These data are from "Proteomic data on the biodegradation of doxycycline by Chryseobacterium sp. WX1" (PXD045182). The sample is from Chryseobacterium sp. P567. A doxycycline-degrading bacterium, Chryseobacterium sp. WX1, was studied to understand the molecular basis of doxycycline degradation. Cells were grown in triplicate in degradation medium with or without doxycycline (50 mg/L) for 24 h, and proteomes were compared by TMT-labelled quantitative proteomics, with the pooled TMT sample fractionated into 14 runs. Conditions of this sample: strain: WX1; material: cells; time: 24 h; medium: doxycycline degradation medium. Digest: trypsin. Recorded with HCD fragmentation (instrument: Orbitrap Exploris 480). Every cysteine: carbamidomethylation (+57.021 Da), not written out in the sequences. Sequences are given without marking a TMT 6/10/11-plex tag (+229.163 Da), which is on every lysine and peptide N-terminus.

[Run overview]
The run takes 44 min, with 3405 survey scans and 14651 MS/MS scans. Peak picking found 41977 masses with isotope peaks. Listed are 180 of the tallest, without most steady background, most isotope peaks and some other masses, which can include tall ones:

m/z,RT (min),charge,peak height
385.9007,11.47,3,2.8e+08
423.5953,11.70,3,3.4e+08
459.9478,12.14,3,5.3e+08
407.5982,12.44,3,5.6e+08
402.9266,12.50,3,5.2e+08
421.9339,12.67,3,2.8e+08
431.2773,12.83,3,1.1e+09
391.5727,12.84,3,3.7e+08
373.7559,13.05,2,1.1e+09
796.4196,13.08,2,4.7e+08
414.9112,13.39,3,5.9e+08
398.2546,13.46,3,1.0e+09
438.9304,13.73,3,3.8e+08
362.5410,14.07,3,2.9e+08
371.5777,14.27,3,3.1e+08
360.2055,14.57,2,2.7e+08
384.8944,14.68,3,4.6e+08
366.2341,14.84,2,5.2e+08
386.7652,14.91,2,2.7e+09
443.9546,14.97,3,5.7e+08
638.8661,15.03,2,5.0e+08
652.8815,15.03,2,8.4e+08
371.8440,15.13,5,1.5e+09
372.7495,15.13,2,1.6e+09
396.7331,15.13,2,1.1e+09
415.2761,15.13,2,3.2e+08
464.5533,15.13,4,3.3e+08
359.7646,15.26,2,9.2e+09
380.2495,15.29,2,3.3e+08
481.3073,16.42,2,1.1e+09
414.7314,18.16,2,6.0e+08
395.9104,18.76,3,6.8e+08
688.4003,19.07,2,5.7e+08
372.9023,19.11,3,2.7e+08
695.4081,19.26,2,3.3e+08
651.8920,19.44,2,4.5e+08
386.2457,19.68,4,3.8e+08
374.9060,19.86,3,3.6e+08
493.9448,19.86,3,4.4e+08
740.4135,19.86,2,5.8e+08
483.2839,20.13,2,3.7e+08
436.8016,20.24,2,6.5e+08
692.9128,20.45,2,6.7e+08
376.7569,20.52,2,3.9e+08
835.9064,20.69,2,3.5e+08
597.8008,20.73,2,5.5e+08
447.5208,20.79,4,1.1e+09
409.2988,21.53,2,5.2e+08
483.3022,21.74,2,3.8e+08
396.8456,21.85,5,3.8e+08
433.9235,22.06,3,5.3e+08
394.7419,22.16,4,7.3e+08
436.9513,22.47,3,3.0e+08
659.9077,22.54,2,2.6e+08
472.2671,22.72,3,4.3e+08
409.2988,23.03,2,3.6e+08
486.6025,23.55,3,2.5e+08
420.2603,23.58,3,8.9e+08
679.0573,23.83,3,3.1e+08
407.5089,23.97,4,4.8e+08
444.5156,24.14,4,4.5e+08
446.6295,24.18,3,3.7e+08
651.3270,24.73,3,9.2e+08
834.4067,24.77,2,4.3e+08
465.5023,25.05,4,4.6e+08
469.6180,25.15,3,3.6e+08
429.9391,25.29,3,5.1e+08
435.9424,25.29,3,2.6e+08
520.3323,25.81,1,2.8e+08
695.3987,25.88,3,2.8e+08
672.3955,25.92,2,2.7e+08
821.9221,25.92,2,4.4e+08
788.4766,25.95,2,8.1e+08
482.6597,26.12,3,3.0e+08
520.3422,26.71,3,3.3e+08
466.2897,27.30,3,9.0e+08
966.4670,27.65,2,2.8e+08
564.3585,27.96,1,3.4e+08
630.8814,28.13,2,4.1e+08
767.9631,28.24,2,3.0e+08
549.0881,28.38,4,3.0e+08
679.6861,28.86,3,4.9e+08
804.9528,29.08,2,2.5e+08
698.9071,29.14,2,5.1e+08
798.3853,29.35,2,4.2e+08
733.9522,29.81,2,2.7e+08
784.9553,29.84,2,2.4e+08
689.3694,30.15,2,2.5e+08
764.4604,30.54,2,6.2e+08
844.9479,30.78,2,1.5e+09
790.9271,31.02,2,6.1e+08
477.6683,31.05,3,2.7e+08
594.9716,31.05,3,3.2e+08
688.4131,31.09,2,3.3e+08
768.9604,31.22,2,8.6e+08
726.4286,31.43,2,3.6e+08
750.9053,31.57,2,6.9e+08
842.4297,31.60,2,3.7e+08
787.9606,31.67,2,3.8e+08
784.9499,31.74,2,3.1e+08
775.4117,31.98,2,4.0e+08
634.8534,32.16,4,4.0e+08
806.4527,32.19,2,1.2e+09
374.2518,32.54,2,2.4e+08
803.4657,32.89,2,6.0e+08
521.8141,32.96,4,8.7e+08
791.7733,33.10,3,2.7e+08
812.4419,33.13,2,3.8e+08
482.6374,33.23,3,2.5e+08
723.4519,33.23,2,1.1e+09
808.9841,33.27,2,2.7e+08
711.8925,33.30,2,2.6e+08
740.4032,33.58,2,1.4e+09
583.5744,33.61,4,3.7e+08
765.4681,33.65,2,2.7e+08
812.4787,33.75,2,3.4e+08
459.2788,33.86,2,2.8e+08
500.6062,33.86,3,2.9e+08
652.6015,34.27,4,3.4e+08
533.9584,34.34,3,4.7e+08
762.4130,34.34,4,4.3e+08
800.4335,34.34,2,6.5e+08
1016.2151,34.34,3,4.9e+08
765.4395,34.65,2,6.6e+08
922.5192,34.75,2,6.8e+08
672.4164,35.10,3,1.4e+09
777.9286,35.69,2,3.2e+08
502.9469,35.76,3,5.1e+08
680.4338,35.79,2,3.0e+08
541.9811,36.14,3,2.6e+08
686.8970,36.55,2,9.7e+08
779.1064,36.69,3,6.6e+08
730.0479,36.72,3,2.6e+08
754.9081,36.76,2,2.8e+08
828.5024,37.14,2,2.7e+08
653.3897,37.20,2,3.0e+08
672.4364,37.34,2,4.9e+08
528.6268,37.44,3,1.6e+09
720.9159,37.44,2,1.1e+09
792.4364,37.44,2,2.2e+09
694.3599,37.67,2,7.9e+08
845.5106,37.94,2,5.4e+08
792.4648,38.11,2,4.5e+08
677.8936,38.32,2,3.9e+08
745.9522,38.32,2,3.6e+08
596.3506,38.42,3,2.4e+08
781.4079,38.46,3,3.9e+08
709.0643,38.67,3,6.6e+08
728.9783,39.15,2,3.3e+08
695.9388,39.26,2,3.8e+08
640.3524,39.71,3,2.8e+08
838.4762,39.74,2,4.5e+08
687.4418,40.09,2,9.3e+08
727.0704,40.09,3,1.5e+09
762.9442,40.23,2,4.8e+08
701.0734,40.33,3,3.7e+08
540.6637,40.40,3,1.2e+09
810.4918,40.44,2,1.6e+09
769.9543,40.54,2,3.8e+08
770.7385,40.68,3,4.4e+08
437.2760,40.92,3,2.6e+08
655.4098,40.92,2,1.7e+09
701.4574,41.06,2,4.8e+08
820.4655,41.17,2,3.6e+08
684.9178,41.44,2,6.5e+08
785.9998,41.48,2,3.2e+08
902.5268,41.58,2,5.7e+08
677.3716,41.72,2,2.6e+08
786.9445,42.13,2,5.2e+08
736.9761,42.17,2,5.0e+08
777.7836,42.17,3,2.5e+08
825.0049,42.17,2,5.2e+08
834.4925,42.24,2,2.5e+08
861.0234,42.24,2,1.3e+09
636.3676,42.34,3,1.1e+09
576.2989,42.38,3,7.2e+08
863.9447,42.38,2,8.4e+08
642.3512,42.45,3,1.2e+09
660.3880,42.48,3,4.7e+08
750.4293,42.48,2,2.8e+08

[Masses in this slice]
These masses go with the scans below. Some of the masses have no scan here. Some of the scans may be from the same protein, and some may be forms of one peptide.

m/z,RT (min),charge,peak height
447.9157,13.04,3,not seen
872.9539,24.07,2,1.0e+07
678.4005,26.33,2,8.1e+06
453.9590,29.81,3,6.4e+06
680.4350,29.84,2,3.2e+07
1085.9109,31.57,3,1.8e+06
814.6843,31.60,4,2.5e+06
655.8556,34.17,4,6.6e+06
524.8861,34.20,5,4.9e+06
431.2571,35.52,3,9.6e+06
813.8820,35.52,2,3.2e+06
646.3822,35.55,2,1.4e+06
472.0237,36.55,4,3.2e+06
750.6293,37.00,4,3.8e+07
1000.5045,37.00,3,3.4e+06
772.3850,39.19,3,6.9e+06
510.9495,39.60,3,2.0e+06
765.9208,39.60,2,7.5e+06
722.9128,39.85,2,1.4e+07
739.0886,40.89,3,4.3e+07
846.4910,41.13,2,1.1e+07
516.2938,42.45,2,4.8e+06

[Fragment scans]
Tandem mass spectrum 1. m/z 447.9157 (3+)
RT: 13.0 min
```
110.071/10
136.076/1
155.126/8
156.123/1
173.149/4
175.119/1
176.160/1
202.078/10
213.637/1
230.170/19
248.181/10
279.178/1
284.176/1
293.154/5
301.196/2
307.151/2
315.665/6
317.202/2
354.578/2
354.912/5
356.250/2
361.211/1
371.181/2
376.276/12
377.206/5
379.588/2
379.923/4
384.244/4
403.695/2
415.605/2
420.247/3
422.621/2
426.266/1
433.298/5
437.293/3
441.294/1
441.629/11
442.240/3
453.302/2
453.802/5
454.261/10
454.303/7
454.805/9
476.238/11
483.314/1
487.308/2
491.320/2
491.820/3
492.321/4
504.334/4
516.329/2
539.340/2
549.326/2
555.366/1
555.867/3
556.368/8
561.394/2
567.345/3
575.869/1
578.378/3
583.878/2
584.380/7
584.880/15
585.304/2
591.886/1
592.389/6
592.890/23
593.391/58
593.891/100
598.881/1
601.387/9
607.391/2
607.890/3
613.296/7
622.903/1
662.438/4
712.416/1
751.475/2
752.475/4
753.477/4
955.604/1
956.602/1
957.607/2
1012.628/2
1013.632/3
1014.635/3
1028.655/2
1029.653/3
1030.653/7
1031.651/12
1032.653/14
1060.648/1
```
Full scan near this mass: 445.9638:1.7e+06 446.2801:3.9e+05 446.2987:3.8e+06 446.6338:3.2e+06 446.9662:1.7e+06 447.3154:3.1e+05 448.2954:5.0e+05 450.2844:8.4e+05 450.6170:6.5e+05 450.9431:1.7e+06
Peaks accounted for: y1 +K = 376.276, y2 +Q = 504.334, y3 +P = 601.387, y3²⁺ = 301.196, b1 +M = 361.211, b2 +D = 476.238, b3 +H = 613.296, b3²⁺ = 307.151, b4²⁺ +Q = 371.181, y2-NH3 = 487.308, y4-NH3 = 712.416, a3 = 585.304, prec-NH3³⁺ = 442.240, imm. H = 110.071, intact tag = 230.170
Sequence: MDHQPQK, very likely, 90%

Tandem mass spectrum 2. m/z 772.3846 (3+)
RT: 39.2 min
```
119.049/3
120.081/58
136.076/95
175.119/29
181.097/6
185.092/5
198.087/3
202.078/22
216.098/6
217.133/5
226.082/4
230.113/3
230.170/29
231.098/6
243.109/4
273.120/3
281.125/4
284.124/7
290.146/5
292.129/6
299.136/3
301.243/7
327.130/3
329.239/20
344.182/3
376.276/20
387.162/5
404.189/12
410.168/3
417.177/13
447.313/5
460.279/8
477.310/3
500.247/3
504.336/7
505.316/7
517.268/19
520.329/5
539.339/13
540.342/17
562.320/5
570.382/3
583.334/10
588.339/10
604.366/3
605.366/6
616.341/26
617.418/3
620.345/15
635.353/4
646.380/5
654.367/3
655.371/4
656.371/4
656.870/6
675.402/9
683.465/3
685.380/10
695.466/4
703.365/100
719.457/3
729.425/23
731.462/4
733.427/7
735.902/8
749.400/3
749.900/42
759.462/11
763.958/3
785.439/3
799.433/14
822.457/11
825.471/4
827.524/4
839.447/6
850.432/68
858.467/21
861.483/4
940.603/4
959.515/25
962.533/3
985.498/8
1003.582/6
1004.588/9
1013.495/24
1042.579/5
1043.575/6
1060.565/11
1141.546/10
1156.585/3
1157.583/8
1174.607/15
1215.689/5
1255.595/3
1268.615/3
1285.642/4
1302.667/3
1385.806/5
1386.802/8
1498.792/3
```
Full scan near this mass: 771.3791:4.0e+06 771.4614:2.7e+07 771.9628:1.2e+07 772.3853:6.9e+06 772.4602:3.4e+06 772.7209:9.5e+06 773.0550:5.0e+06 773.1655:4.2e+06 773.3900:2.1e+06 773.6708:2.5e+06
Peaks accounted for: y1 +R = 175.119, y2 +D = 290.146, y3 +N = 404.189, y4 +L = 517.268, y5 +V = 616.341, y6 +I = 729.425, y7 +E = 858.467, y8 +T = 959.515, y9 +T = 1060.565, y10 +N = 1174.607, y11 +Q = 1302.667, b1 +V = 329.239, b2 +M = 460.279, b4 +GA = 588.339, b5 +D = 703.365, b6 +F = 850.432, b7 +Y = 1013.495, b8 +Q = 1141.546, b9 +N = 1255.595, y2-NH3 = 273.120, y3-NH3 = 387.162, y4-NH3 = 500.247, y10-H2O = 1156.585, y10-NH3 = 1157.583, y11-NH3 = 1285.642, a1 = 301.243, a7 = 985.498, NT-H2O internal = 198.087, NT internal = 216.098, TE internal = 231.098, QN internal = 243.109, YQ internal = 292.129, TEI internal = 344.182, imm. F = 120.081, imm. Y = 136.076, intact tag = 230.170
Sequence: VMGADFYQNTTEIVLNDR, very likely, 90%

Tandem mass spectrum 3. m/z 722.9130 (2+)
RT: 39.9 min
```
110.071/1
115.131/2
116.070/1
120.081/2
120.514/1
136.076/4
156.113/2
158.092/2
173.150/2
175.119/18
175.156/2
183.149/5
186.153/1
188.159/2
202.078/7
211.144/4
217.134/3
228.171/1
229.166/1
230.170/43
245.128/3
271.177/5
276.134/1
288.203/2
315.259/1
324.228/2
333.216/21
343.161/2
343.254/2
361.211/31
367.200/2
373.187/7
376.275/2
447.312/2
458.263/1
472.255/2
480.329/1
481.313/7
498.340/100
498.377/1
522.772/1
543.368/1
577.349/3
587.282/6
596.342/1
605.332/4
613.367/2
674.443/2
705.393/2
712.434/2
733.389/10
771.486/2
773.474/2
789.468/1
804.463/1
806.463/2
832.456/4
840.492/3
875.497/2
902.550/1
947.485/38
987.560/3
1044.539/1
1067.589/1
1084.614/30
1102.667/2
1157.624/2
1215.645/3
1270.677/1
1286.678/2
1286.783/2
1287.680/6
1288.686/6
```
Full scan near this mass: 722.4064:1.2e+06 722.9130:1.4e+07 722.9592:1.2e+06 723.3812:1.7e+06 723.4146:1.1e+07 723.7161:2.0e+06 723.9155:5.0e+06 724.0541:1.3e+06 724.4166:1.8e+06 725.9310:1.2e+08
Peaks accounted for: y1 +R = 175.119, y2 +L = 288.203, y4 +PI = 498.340, y5 +D = 613.367, y6 +V = 712.434, y7 +Q = 840.492, y8 +F = 987.560, y9 +P = 1084.614, b1 +M = 361.211, b2 +P = 458.263, b3 +F = 605.332, b4 +Q = 733.389, b5 +V = 832.456, b6 +D = 947.485, b7 +P = 1044.539, b8 +I = 1157.624, y1-NH3 = 158.092, y2-NH3 = 271.177, y4-H2O = 480.329, y4-NH3 = 481.313, y5-NH3 = 596.342, y9-NH3 = 1067.589, a1 = 333.216, a4 = 705.393, a5 = 804.463, PI-CO internal = 183.149, PI internal = 211.144, PF-CO internal = 217.134, PF internal = 245.128, FQ internal = 276.134, PIL internal = 324.228, QVD internal = 343.161, PFQ internal = 373.187, PFQV internal = 472.255, PFQVD internal = 587.282, imm. F = 120.081, intact tag = 230.170
Sequence: MPFQVDPILR, near certain, 99%

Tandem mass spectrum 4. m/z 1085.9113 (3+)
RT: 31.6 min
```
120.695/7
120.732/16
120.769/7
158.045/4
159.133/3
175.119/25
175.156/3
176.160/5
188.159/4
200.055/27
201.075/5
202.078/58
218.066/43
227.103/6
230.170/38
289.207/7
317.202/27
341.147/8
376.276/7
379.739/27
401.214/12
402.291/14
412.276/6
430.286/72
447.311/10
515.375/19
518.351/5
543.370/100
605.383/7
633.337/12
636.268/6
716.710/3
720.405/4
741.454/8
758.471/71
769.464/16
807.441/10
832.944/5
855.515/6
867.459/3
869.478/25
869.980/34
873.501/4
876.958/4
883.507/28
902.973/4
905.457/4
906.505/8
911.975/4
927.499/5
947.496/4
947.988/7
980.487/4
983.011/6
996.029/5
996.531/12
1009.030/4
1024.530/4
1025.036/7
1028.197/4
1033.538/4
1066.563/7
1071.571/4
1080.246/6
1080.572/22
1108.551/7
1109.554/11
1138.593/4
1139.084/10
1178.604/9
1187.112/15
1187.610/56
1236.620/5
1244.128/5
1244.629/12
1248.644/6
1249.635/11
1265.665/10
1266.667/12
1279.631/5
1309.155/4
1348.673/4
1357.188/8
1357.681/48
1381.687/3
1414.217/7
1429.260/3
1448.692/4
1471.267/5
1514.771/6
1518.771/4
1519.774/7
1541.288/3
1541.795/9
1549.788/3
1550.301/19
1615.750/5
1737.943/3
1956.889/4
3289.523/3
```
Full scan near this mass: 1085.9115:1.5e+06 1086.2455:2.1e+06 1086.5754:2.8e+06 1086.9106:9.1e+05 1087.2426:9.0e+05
Peaks accounted for: y1 +R = 175.119, y3 +PE = 401.214, y4 +K = 758.471, y4²⁺ = 379.739, y5 +D = 873.501, y8 +QYT = 1265.665, y8²⁺ = 633.337, y10 +KD = 1737.943, y10²⁺ = 869.478, y14²⁺ = 1138.593, y15²⁺ +P = 1187.112, y16²⁺ +N = 1244.128, y18²⁺ +PE = 1357.188, b1 +S = 317.202, b2 +L = 430.286, b3 +L = 543.370, b5 +PE = 769.464, b6 +N = 883.507, b11 = 1518.771, b13²⁺ +KD = 996.029, b17²⁺ = 1249.635, y8-NH3 = 1248.644, y15-NH3²⁺ = 1178.604, y18-NH3²⁺ = 1348.673, b2-H2O = 412.276, a1 = 289.207, a2 = 402.291, a3 = 515.375, a6 = 855.515, PE internal = 227.103, PEN internal = 341.147, PPYYD internal = 636.268, intact tag = 230.170, y10²⁺+i = 869.980, y16²⁺+i = 1244.629, y8+i = 1266.667
Sequence: SLLPENPPYYDKDQYTDKPER, near certain, 99%

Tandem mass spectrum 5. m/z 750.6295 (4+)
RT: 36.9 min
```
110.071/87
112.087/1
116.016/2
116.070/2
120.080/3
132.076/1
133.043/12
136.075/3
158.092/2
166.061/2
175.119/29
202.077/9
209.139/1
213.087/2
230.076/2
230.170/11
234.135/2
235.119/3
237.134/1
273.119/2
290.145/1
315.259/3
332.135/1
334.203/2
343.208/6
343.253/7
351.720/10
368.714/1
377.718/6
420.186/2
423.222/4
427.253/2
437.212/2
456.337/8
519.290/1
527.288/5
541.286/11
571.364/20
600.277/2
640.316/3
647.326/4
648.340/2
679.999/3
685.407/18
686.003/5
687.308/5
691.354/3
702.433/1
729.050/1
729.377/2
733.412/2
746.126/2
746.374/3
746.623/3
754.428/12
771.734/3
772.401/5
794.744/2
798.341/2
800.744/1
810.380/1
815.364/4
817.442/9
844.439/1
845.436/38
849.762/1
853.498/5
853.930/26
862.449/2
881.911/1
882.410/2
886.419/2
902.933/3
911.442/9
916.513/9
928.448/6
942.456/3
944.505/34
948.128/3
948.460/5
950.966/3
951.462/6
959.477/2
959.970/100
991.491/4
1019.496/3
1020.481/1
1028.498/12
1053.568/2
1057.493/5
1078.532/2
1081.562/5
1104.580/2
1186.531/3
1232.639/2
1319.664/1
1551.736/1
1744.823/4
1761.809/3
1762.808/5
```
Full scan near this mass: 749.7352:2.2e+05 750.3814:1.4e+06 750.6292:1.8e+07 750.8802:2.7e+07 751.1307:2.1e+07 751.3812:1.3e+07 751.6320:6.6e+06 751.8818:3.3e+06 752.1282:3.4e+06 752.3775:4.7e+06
Peaks accounted for: y1 +R = 175.119, y2 +D = 290.145, y3 +F = 437.212, y4 +Y = 600.277, y5 +S = 687.308, y6 +Q = 815.364, y7 +L = 928.448, y8 +E = 1057.493, y9 +E = 1186.531, y10²⁺ +K = 772.401, y11²⁺ +Y = 853.930, y12²⁺ +D = 911.442, y13²⁺ +P = 959.970, y13³⁺ = 640.316, y14²⁺ +H = 1028.498, y14³⁺ = 686.003, y17³⁺ +NCV = 810.380, y19³⁺ +ID = 886.419, b1 +I = 343.253, b2 +I = 456.337, b3 +D = 571.364, b4 +N = 685.407, b5 +C = 845.436, b6 +V = 944.505, b7 +H = 1081.562, b7²⁺ = 541.286, b9²⁺ +PD = 647.326, b12³⁺ +YKE = 648.340, b13³⁺ +E = 691.354, b14³⁺ +L = 729.050, b15³⁺ +Q = 771.734, b16³⁺ +S = 800.744, b19³⁺ +YFD = 942.456, y1-NH3 = 158.092, y2-NH3 = 273.119, y3-NH3 = 420.186, y6-NH3 = 798.341, y12-NH3²⁺ = 902.933, y13-H2O²⁺ = 950.966, y13-NH3²⁺ = 951.462, y14-H2O²⁺ = 1019.496, a1 = 315.259, a5 = 817.442, a6 = 916.513, a7 = 1053.568, prec-H2O⁴⁺ = 746.126, prec-NH3⁴⁺ = 746.374, VH-CO internal = 209.139, PD internal = 213.087, DN internal = 230.076, HP internal = 235.119, VH internal = 237.134, PDYKE internal = 862.449, PDYKEE internal = 991.491, imm. H = 110.071, imm. R-NH3 = 112.087, imm. F = 120.080, imm. C(cam) = 133.043, imm. Y = 136.075, intact tag = 230.170, prec-NH3⁴⁺+i = 746.623
Sequence: IIDNCVHPDYKEELQSYFDR, near certain, 99%

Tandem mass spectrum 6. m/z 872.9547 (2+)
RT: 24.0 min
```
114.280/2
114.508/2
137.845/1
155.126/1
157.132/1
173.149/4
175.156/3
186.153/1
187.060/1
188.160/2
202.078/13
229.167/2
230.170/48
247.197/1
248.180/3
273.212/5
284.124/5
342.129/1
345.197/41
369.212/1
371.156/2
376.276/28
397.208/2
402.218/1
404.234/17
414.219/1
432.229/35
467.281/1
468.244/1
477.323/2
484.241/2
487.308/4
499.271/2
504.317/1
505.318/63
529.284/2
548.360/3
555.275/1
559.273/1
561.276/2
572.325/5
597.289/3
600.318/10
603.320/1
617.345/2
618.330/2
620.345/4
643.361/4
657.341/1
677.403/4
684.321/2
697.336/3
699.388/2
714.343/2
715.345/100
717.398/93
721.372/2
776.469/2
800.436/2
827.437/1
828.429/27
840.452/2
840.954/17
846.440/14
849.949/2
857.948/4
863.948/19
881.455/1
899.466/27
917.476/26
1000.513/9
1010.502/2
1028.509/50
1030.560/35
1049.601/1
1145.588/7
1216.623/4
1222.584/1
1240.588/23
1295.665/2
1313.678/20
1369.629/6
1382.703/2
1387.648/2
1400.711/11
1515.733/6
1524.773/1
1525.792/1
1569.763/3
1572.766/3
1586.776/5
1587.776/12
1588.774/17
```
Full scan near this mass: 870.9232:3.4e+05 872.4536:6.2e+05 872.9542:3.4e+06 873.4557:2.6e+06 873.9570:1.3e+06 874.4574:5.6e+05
Peaks accounted for: y1 +K = 376.276, y2 +E = 505.318, y3 +D = 620.345, y4 +P = 717.398, y5 +E = 846.440, y6 +A = 917.476, y7 +I = 1030.560, y8 +D = 1145.588, y9 +A = 1216.623, y10 +P = 1313.678, y10²⁺ = 657.341, y11 +S = 1400.711, b1 +D = 345.197, b2 +S = 432.229, b3 +P = 529.284, b4 +A = 600.318, b5 +D = 715.345, b6 +I = 828.429, b7 +A = 899.466, b8 +E = 1028.509, b10 +PD = 1240.588, b11 +E = 1369.629, y2-H2O = 487.308, y3-NH3 = 603.320, y4-H2O = 699.388, y10-H2O = 1295.665, y11-H2O = 1382.703, b2-H2O = 414.219, b5-H2O = 697.336, b7-H2O = 881.455, b8-H2O = 1010.502, b10-H2O = 1222.584, a2 = 404.234, a4 = 572.325, a6 = 800.436, a8 = 1000.513, prec-H2O²⁺ = 863.948, PAD internal = 284.124, EPD internal = 342.129, SPAD internal = 371.156, PADI internal = 397.208, PADIA internal = 468.244, PADIAE internal = 597.289, intact tag = 230.170
Sequence: DSPADIAEPDEK, near certain, 99%

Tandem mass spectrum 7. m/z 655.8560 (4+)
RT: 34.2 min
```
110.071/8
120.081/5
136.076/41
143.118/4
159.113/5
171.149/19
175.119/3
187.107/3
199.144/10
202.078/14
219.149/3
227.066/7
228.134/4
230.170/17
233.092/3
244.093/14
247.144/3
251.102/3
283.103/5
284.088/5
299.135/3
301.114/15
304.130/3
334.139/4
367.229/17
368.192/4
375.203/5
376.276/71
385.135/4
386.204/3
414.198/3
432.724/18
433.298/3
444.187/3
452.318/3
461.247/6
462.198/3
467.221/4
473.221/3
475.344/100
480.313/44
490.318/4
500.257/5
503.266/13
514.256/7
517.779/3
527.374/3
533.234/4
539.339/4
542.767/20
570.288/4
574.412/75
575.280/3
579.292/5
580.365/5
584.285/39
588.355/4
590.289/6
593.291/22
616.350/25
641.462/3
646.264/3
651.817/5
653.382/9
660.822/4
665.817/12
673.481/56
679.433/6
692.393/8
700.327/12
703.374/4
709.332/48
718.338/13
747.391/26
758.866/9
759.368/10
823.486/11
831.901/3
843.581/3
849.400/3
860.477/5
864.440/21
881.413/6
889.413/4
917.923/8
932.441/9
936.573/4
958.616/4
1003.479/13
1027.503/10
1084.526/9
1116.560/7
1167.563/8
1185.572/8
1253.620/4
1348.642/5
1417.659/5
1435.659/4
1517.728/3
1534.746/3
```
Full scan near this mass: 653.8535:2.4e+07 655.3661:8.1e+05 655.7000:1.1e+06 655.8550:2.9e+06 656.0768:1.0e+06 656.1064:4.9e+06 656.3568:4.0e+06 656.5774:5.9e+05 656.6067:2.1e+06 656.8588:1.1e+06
Peaks accounted for: y1 +K = 376.276, y2 +V = 475.344, y3 +V = 574.412, y4 +V = 673.481, y6 +GI = 843.581, y7 +D = 958.616, b1 +H = 367.229, b2 +I = 480.313, b4 +PD = 692.393, b6 +GD = 864.440, b6²⁺ = 432.724, b7 +Y = 1027.503, b7²⁺ = 514.256, b8 +G = 1084.526, b8²⁺ = 542.767, b9 +T = 1185.572, b9²⁺ = 593.291, b10 +Y = 1348.642, b11 +S = 1435.659, b11²⁺ = 718.338, b12 +V = 1534.746, b13²⁺ +Q = 831.901, b14²⁺ +D = 889.413, b15²⁺ +G = 917.923, b9-H2O = 1167.563, b9-H2O²⁺ = 584.285, b10-H2O²⁺ = 665.817, b11-H2O = 1417.659, b11-H2O²⁺ = 709.332, b12-H2O²⁺ = 758.866, a2 = 452.318, SV-CO internal = 159.113, VV-CO internal = 171.149, SV internal = 187.107, VV internal = 199.144, VQ internal = 228.134, YS-H2O internal = 233.092, QD internal = 244.093, YS internal = 251.102, QDG internal = 301.114, PDGD internal = 385.135, QDGI internal = 414.198, imm. H = 110.071, imm. Y = 136.076, intact tag = 230.170, b12-H2O²⁺+i = 759.368
Sequence: HIPDGDYGTYSVQDGIVVVK, near certain, 99%

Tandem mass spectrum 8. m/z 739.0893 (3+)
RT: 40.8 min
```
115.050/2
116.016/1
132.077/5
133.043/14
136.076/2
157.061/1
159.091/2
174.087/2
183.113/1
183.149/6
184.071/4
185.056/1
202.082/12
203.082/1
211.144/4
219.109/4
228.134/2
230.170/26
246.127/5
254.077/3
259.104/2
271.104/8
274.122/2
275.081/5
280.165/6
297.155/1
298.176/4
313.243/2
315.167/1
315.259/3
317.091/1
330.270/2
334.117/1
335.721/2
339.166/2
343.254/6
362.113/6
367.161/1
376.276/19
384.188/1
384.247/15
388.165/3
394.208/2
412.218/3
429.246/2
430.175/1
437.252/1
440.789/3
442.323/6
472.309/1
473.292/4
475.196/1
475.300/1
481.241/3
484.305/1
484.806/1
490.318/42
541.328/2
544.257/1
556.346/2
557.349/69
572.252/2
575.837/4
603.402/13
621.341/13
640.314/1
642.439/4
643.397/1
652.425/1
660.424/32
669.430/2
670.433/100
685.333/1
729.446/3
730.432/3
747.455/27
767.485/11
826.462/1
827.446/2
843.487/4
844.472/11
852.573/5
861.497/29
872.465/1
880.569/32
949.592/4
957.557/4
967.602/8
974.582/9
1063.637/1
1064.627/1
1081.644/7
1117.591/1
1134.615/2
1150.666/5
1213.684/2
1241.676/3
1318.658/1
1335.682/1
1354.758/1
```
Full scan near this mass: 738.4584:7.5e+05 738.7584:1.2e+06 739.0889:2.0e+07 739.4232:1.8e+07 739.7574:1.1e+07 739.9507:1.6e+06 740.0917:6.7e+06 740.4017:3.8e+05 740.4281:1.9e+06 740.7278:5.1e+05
Peaks accounted for: y1 +K = 376.276, y2 +N = 490.318, y3 +L = 603.402, y4 +G = 660.424, y5 +S = 747.455, y6 +N = 861.497, y7 +L = 974.582, y8 +C = 1134.615, y10 +SN = 1335.682, b1 +L = 343.254, b2 +V = 442.323, b3 +D = 557.349, b4 +I = 670.433, b5 +P = 767.485, b6 +I = 880.569, b7 +S = 967.602, b8 +N = 1081.644, b9 +C = 1241.676, b10 +L = 1354.758, y2-H2O = 472.309, y2-NH3 = 473.292, y4-NH3 = 643.397, y5-H2O = 729.446, y5-NH3 = 730.432, y6-H2O = 843.487, y6-NH3 = 844.472, y7-NH3 = 957.557, y8-NH3 = 1117.591, y10-NH3 = 1318.658, b4-H2O = 652.425, b7-H2O = 949.592, b8-H2O = 1063.637, b8-NH3 = 1064.627, a1 = 315.259, a4 = 642.439, a6 = 852.573, a9 = 1213.684, SN-CO internal = 174.087, IP-CO internal = 183.149, SN-H2O internal = 184.071, SN internal = 202.082, IP internal = 211.144, LN internal = 228.134, CL-CO internal = 246.127, NSG internal = 259.104, CL internal = 274.122, NC internal = 275.081, PIS-H2O internal = 280.165, ISN-H2O internal = 297.155, PIS internal = 298.176, ISN internal = 315.167, SNC internal = 362.113, NCL internal = 388.165, PISN internal = 412.218, ISNC internal = 475.196, PISNC internal = 572.252, PISNCL internal = 685.333, imm. C(cam) = 133.043, intact tag = 230.170
Sequence: LVDIPISNCLNSGLNK, near certain, 99%

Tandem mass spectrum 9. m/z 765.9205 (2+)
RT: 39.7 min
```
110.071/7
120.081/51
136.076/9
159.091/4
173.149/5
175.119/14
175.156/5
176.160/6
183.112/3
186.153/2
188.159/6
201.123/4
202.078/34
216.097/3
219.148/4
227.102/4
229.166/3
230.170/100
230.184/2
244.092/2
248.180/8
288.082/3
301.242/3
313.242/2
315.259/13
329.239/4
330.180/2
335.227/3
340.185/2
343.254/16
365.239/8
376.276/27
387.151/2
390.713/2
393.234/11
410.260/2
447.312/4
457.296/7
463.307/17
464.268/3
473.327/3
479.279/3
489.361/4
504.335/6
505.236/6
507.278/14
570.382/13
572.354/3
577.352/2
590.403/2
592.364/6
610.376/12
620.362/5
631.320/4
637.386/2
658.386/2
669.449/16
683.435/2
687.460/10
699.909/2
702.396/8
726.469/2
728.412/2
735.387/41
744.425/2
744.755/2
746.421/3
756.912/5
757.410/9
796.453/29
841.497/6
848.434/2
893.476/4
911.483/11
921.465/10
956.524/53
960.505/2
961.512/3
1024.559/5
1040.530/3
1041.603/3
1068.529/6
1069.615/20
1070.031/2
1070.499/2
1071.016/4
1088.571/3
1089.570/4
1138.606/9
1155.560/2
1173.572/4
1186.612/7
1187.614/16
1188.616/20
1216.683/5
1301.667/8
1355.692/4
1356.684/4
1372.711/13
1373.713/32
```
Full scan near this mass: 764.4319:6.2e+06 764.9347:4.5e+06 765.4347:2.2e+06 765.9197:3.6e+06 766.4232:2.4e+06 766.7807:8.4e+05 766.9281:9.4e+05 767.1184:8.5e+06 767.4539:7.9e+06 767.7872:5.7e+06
Peaks accounted for: y1 +K = 376.276, y2 +S = 463.307, y3 +F = 610.376, y4 +W = 796.453, y5 +D = 911.483, y6 +L = 1024.559, y7 +N = 1138.606, b1 +Y = 393.234, b2 +N = 507.278, b3 +L = 620.362, b4 +D = 735.387, b5 +W = 921.465, b6 +F = 1068.529, b7 +S = 1155.560, y5-H2O = 893.476, a1 = 365.239, a2 = 479.279, a3 = 592.364, prec-H2O²⁺ = 756.912, prec-NH3²⁺ = 757.410, imm. F = 120.081, imm. Y = 136.076, imm. W = 159.091, intact tag = 230.170
Sequence: YNLDWFSK, near certain, 99%

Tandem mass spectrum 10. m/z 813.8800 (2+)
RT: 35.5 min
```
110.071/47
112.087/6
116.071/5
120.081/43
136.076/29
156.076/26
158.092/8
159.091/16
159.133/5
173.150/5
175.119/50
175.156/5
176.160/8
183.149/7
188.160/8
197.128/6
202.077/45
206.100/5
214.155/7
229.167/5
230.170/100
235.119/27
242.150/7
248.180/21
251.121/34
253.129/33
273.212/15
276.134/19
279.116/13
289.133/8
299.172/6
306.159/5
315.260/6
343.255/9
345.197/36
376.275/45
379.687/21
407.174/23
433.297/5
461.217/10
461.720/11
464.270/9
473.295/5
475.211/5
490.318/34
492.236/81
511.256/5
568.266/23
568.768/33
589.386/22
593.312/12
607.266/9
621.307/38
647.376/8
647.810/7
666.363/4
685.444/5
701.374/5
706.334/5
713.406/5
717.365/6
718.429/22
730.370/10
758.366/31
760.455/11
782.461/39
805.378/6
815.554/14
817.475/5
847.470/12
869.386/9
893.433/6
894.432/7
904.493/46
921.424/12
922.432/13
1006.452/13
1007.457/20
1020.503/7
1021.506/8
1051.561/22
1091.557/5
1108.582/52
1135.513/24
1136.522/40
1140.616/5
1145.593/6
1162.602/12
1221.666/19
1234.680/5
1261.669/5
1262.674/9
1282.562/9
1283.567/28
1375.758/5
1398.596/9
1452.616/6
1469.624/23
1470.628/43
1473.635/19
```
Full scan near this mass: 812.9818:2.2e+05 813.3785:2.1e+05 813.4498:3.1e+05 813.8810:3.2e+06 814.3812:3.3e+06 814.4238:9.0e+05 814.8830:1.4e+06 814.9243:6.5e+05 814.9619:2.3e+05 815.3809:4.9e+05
Peaks accounted for: y1 +R = 175.119, y2 +M = 306.159, y3 +W = 492.236, y4 +D = 607.266, y5 +V = 706.334, y6 +Y = 869.386, y7 +H = 1006.452, y9 +FE = 1282.562, b1 +D = 345.197, b3 +FE = 621.307, b4 +H = 758.366, b5 +Y = 921.424, b5²⁺ = 461.217, b6 +V = 1020.503, b7 +D = 1135.513, b7²⁺ = 568.266, y1-NH3 = 158.092, y2-NH3 = 289.133, y3-NH3 = 475.211, a2 = 464.270, a3 = 593.312, a4 = 730.370, a5 = 893.433, prec-NH3²⁺ = 805.378, imm. H = 110.071, imm. R-NH3 = 112.087, imm. F = 120.081, imm. Y = 136.076, imm. W = 159.091, intact tag = 230.170, b5²⁺+i = 461.720, a5+i = 894.432, b5+i = 922.432, b6+i = 1021.506
Sequence: DFEHYVDWMR, near certain, 99%

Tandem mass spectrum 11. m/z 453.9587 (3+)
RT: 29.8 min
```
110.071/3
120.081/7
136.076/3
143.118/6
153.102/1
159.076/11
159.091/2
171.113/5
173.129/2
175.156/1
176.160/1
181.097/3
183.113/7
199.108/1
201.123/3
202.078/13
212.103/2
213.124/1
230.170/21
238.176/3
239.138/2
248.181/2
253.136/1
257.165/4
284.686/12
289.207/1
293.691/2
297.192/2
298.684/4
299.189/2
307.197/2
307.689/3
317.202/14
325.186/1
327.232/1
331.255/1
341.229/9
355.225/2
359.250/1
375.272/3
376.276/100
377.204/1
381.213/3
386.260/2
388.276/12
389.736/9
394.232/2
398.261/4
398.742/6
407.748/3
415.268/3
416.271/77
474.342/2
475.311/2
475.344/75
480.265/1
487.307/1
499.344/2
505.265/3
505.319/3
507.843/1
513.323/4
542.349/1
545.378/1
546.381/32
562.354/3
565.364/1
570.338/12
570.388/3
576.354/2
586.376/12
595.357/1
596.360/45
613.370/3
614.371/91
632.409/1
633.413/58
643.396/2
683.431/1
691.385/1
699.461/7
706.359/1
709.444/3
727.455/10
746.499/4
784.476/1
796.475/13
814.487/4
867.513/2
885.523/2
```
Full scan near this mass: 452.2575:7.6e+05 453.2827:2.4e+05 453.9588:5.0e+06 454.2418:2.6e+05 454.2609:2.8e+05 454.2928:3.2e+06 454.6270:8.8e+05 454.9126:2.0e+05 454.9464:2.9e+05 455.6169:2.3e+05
Peaks accounted for: y1 +K = 376.276, y2 +V = 475.344, y2²⁺ = 238.176, y3 +A = 546.381, y4 +S = 633.413, y5 +I = 746.499, b1 +S = 317.202, b2 +V = 416.271, b3 +P = 513.323, b4 +T = 614.371, b5 +I = 727.455, b6 +S = 814.487, b7 +A = 885.523, y1-NH3 = 359.250, y6-H2O²⁺ = 415.268, b2-H2O = 398.261, b4-H2O = 596.360, b5-H2O = 709.444, b6-H2O = 796.475, b7-H2O = 867.513, a1 = 289.207, a2 = 388.276, a4 = 586.376, a5 = 699.461, AV-CO internal = 143.118, SA internal = 159.076, AV internal = 171.113, IS-CO internal = 173.129, PT-H2O internal = 181.097, IS-H2O internal = 183.113, PT internal = 199.108, IS internal = 201.123, intact tag = 230.170
Sequence: SVPTISAVK, near certain, 99%

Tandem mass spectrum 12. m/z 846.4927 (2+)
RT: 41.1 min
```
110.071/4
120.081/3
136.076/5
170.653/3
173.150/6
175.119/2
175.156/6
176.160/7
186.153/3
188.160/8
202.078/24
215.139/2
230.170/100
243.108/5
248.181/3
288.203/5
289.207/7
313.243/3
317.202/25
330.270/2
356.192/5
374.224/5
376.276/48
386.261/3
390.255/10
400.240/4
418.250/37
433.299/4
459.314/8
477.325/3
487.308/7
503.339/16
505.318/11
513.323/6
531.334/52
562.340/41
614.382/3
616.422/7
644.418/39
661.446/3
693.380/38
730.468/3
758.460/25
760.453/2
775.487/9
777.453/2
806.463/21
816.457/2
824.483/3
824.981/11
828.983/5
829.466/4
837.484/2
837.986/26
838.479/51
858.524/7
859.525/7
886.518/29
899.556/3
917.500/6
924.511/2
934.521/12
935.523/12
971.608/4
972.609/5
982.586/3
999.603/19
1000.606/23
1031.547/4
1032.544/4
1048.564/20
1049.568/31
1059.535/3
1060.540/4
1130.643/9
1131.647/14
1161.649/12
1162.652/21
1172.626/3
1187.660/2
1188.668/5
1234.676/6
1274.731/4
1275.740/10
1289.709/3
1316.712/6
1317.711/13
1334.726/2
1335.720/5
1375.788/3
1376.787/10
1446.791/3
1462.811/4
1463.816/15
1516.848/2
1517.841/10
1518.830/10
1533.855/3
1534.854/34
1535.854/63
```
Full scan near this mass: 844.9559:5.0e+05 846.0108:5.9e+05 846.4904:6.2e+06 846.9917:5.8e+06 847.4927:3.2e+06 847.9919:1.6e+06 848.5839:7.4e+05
Peaks accounted for: y1 +K = 376.276, y2 +E = 505.318, y3 +G = 562.340, y4 +M = 693.380, y5 +L = 806.463, y6 +Q = 934.521, y7 +N = 1048.564, y8 +L = 1161.649, y9 +L = 1274.731, y10 +T = 1375.788, b1 +S = 317.202, b2 +T = 418.250, b3 +L = 531.334, b4 +L = 644.418, b5 +N = 758.460, b6 +Q = 886.518, b7 +L = 999.603, b8 +M = 1130.643, b9 +G = 1187.660, b10 +E = 1316.712, y2-H2O = 487.308, y6-NH3 = 917.500, y7-NH3 = 1031.547, b2-H2O = 400.240, b3-H2O = 513.323, b7-NH3 = 982.586, a1 = 289.207, a2 = 390.255, a3 = 503.339, a4 = 616.422, a5 = 730.468, a6 = 858.524, a7 = 971.608, prec-H2O²⁺ = 837.484, prec-NH3²⁺ = 837.986, TL internal = 215.139, NQ internal = 243.108, LNQ internal = 356.192, intact tag = 230.170, a6+i = 859.525, y6+i = 935.523, b7+i = 1000.606, y7-NH3+i = 1032.544
Sequence: STLLNQLMGEK, near certain, 99%

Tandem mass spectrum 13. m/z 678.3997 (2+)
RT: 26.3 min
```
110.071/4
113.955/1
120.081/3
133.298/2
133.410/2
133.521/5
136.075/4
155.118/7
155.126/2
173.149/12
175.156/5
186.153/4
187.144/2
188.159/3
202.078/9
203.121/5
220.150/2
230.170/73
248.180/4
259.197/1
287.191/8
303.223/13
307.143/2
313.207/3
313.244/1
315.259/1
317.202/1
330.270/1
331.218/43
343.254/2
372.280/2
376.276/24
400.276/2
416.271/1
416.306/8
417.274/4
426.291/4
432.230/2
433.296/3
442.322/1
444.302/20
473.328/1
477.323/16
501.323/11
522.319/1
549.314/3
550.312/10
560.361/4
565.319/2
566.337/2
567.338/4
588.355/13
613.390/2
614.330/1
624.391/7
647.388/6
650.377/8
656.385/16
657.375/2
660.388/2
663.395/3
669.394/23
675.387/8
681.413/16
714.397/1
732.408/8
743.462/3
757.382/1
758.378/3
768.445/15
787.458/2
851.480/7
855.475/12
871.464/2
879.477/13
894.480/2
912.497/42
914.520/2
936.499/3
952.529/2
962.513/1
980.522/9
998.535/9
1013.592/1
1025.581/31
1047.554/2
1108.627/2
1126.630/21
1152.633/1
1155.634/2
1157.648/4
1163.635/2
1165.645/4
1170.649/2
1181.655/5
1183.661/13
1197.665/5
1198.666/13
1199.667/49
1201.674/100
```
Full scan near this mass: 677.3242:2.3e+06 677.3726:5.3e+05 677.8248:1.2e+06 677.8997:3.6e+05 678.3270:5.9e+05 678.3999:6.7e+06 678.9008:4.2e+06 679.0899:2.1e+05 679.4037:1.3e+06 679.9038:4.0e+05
Peaks accounted for: y1 +K = 376.276, y2 +T = 477.323, y3 +F = 624.391, y4 +G = 681.413, y5 +S = 768.445, y6 +S = 855.475, y7 +G = 912.497, y8 +I = 1025.581, b1 +T = 331.218, b2 +I = 444.302, b3 +G = 501.323, b4 +S = 588.355, b5 +S = 675.387, b6 +G = 732.408, b7 +F = 879.477, b8 +T = 980.522, y7-H2O = 894.480, b2-H2O = 426.291, b5-H2O = 657.375, b6-H2O = 714.397, b8-H2O = 962.513, a1 = 303.223, a2 = 416.306, a3 = 473.328, a4 = 560.361, a5 = 647.388, a7 = 851.480, a8 = 952.529, prec-H2O²⁺ = 669.394, imm. F = 120.081, intact tag = 230.170
Sequence: TIGSSGFTK, near certain, 99%

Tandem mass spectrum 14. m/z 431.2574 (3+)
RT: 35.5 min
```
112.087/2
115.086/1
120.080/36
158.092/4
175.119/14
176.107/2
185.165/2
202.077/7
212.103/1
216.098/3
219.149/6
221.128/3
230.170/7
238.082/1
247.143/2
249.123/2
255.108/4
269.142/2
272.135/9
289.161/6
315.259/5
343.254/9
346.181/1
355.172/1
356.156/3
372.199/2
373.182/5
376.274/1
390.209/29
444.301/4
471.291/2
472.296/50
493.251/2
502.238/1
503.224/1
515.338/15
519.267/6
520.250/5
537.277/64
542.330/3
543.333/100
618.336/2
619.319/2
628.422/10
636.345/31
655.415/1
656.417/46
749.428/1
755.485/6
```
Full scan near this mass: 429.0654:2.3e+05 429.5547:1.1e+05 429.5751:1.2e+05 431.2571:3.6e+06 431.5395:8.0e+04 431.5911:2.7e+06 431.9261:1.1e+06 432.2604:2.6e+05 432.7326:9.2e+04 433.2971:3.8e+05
Peaks accounted for: y1 +R = 175.119, y2 +N = 289.161, y3 +T = 390.209, y4 +F = 537.277, y4²⁺ = 269.142, y5 +V = 636.345, y6 +I = 749.428, b1 +I = 343.254, b2 +E = 472.296, b3 +A = 543.333, b4 +I = 656.417, b5 +V = 755.485, y1-NH3 = 158.092, y2-NH3 = 272.135, y3-H2O = 372.199, y3-NH3 = 373.182, y4-H2O = 519.267, y4-NH3 = 520.250, y5-H2O = 618.336, y5-NH3 = 619.319, a1 = 315.259, a2 = 444.301, a3 = 515.338, a4 = 628.422, TN internal = 216.098, VF-CO internal = 219.149, FT-CO internal = 221.128, VF internal = 247.143, FT internal = 249.123, imm. R-NH3 = 112.087, imm. F = 120.080, intact tag = 230.170
Sequence: IEAIVFTNR, near certain, 99%

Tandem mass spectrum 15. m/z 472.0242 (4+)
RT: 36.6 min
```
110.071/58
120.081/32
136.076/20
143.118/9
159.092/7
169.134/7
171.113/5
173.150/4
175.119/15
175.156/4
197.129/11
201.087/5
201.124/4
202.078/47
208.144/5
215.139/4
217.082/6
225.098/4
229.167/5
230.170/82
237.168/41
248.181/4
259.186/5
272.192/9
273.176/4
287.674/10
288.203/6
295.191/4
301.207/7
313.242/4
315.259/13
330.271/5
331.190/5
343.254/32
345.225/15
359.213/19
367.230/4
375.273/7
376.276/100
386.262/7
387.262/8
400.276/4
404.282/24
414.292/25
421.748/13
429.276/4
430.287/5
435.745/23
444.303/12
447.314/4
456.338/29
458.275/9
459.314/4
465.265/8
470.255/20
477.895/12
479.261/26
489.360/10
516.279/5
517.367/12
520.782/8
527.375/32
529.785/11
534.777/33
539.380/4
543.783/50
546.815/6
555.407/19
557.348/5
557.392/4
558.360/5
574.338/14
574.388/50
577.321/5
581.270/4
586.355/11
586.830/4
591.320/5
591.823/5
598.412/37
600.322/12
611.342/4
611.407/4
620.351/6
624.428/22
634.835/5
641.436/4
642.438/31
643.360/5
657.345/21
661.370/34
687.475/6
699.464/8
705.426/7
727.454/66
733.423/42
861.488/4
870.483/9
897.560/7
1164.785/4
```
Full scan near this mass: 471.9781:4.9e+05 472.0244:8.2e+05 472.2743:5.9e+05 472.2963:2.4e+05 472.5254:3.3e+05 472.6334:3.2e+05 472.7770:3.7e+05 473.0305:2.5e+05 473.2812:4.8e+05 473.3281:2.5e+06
Peaks accounted for: y1 +K = 376.276, y2²⁺ +P = 237.168, b1 +I = 343.254, b2 +G = 400.276, b3 +W = 586.355, b4 +F = 733.423, b5 +H = 870.483, b5²⁺ = 435.745, b6²⁺ +S = 479.261, b7²⁺ +E = 543.783, b8²⁺ +I = 600.322, b9²⁺ +N = 657.345, b6-H2O²⁺ = 470.255, b7-H2O²⁺ = 534.777, b8-H2O²⁺ = 591.320, a1 = 315.259, a3 = 558.360, a4 = 705.426, imm. H = 110.071, imm. F = 120.081, imm. W = 159.092, intact tag = 230.170, b8-H2O²⁺+i = 591.823
Sequence: IGWFHSEINVPK, near certain, 99%

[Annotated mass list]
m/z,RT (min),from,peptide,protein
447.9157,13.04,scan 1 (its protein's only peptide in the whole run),MDHQPQK,MFS transporter (A0A411DT01) (rests on one peptide)
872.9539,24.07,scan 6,DSPADIAEPDEK,Succinate CoA transferase (A0A411DQ81)
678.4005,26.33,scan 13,TIGSSGFTK,Succinate CoA transferase (A0A411DQ81)
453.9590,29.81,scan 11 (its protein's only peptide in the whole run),SVPTISAVK,ccoN (rests on one peptide)
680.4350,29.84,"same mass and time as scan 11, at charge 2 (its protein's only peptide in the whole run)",SVPTISAVK,ccoN (rests on one peptide)
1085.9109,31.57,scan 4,SLLPENPPYYDKDQYTDKPER,era
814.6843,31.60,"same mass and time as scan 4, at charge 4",SLLPENPPYYDKDQYTDKPER,era
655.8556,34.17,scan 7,HIPDGDYGTYSVQDGIVVVK,Glucose-1-phosphate adenylyltransferase (A0A411DL60)
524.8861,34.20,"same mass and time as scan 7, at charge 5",HIPDGDYGTYSVQDGIVVVK,Glucose-1-phosphate adenylyltransferase (A0A411DL60)
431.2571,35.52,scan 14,IEAIVFTNR,Succinate CoA transferase (A0A411DQ81)
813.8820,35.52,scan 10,DFEHYVDWMR,M1 family peptidase (A0A411DSI4)
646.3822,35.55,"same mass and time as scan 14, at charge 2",IEAIVFTNR,Succinate CoA transferase (A0A411DQ81)
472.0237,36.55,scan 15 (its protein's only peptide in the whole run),IGWFHSEINVPK,Glycosyltransferase (A0A411DR99) (rests on one peptide)
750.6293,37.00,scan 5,IIDNCVHPDYKEELQSYFDR,Succinate CoA transferase (A0A411DQ81)
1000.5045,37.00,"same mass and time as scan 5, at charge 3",IIDNCVHPDYKEELQSYFDR,Succinate CoA transferase (A0A411DQ81)
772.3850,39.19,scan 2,VMGADFYQNTTEIVLNDR,a variant or close relative of Glucose-1-phosphate adenylyltransferase (A0A411DL60)
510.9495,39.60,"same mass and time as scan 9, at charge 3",YNLDWFSK,M1 family peptidase (A0A411DSI4)
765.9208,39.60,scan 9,YNLDWFSK,M1 family peptidase (A0A411DSI4)
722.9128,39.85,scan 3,MPFQVDPILR,a variant or close relative of Succinate CoA transferase (A0A411DQ81)
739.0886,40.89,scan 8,LVDIPISNCLNSGLNK,Glucose-1-phosphate adenylyltransferase (A0A411DL60)
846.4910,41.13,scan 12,STLLNQLMGEK,era
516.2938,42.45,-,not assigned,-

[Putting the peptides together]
- Scans 2, 7 and 8: 3 peptides of Glucose-1-phosphate adenylyltransferase (EU348_07535, A0A411DL60, Chryseobacterium indologenes) or of its close relatives.
- Scans 3, 5, 6, 13 and 14: 5 peptides of Succinate CoA transferase (EU348_15530, A0A411DQ81, Chryseobacterium indologenes) or of its close relatives.
- Scans 4 and 12: 2 peptides of GTPase Era (era, A0A411DTE3, Chryseobacterium indologenes). These scans cover residues 18-28 and 165-185 of its 291 residues.
- Scans 9 and 10: 2 peptides of M1 family peptidase (EU348_19955, A0A411DSI4, Chryseobacterium indologenes). These scans cover residues 321-338 of its 621 residues.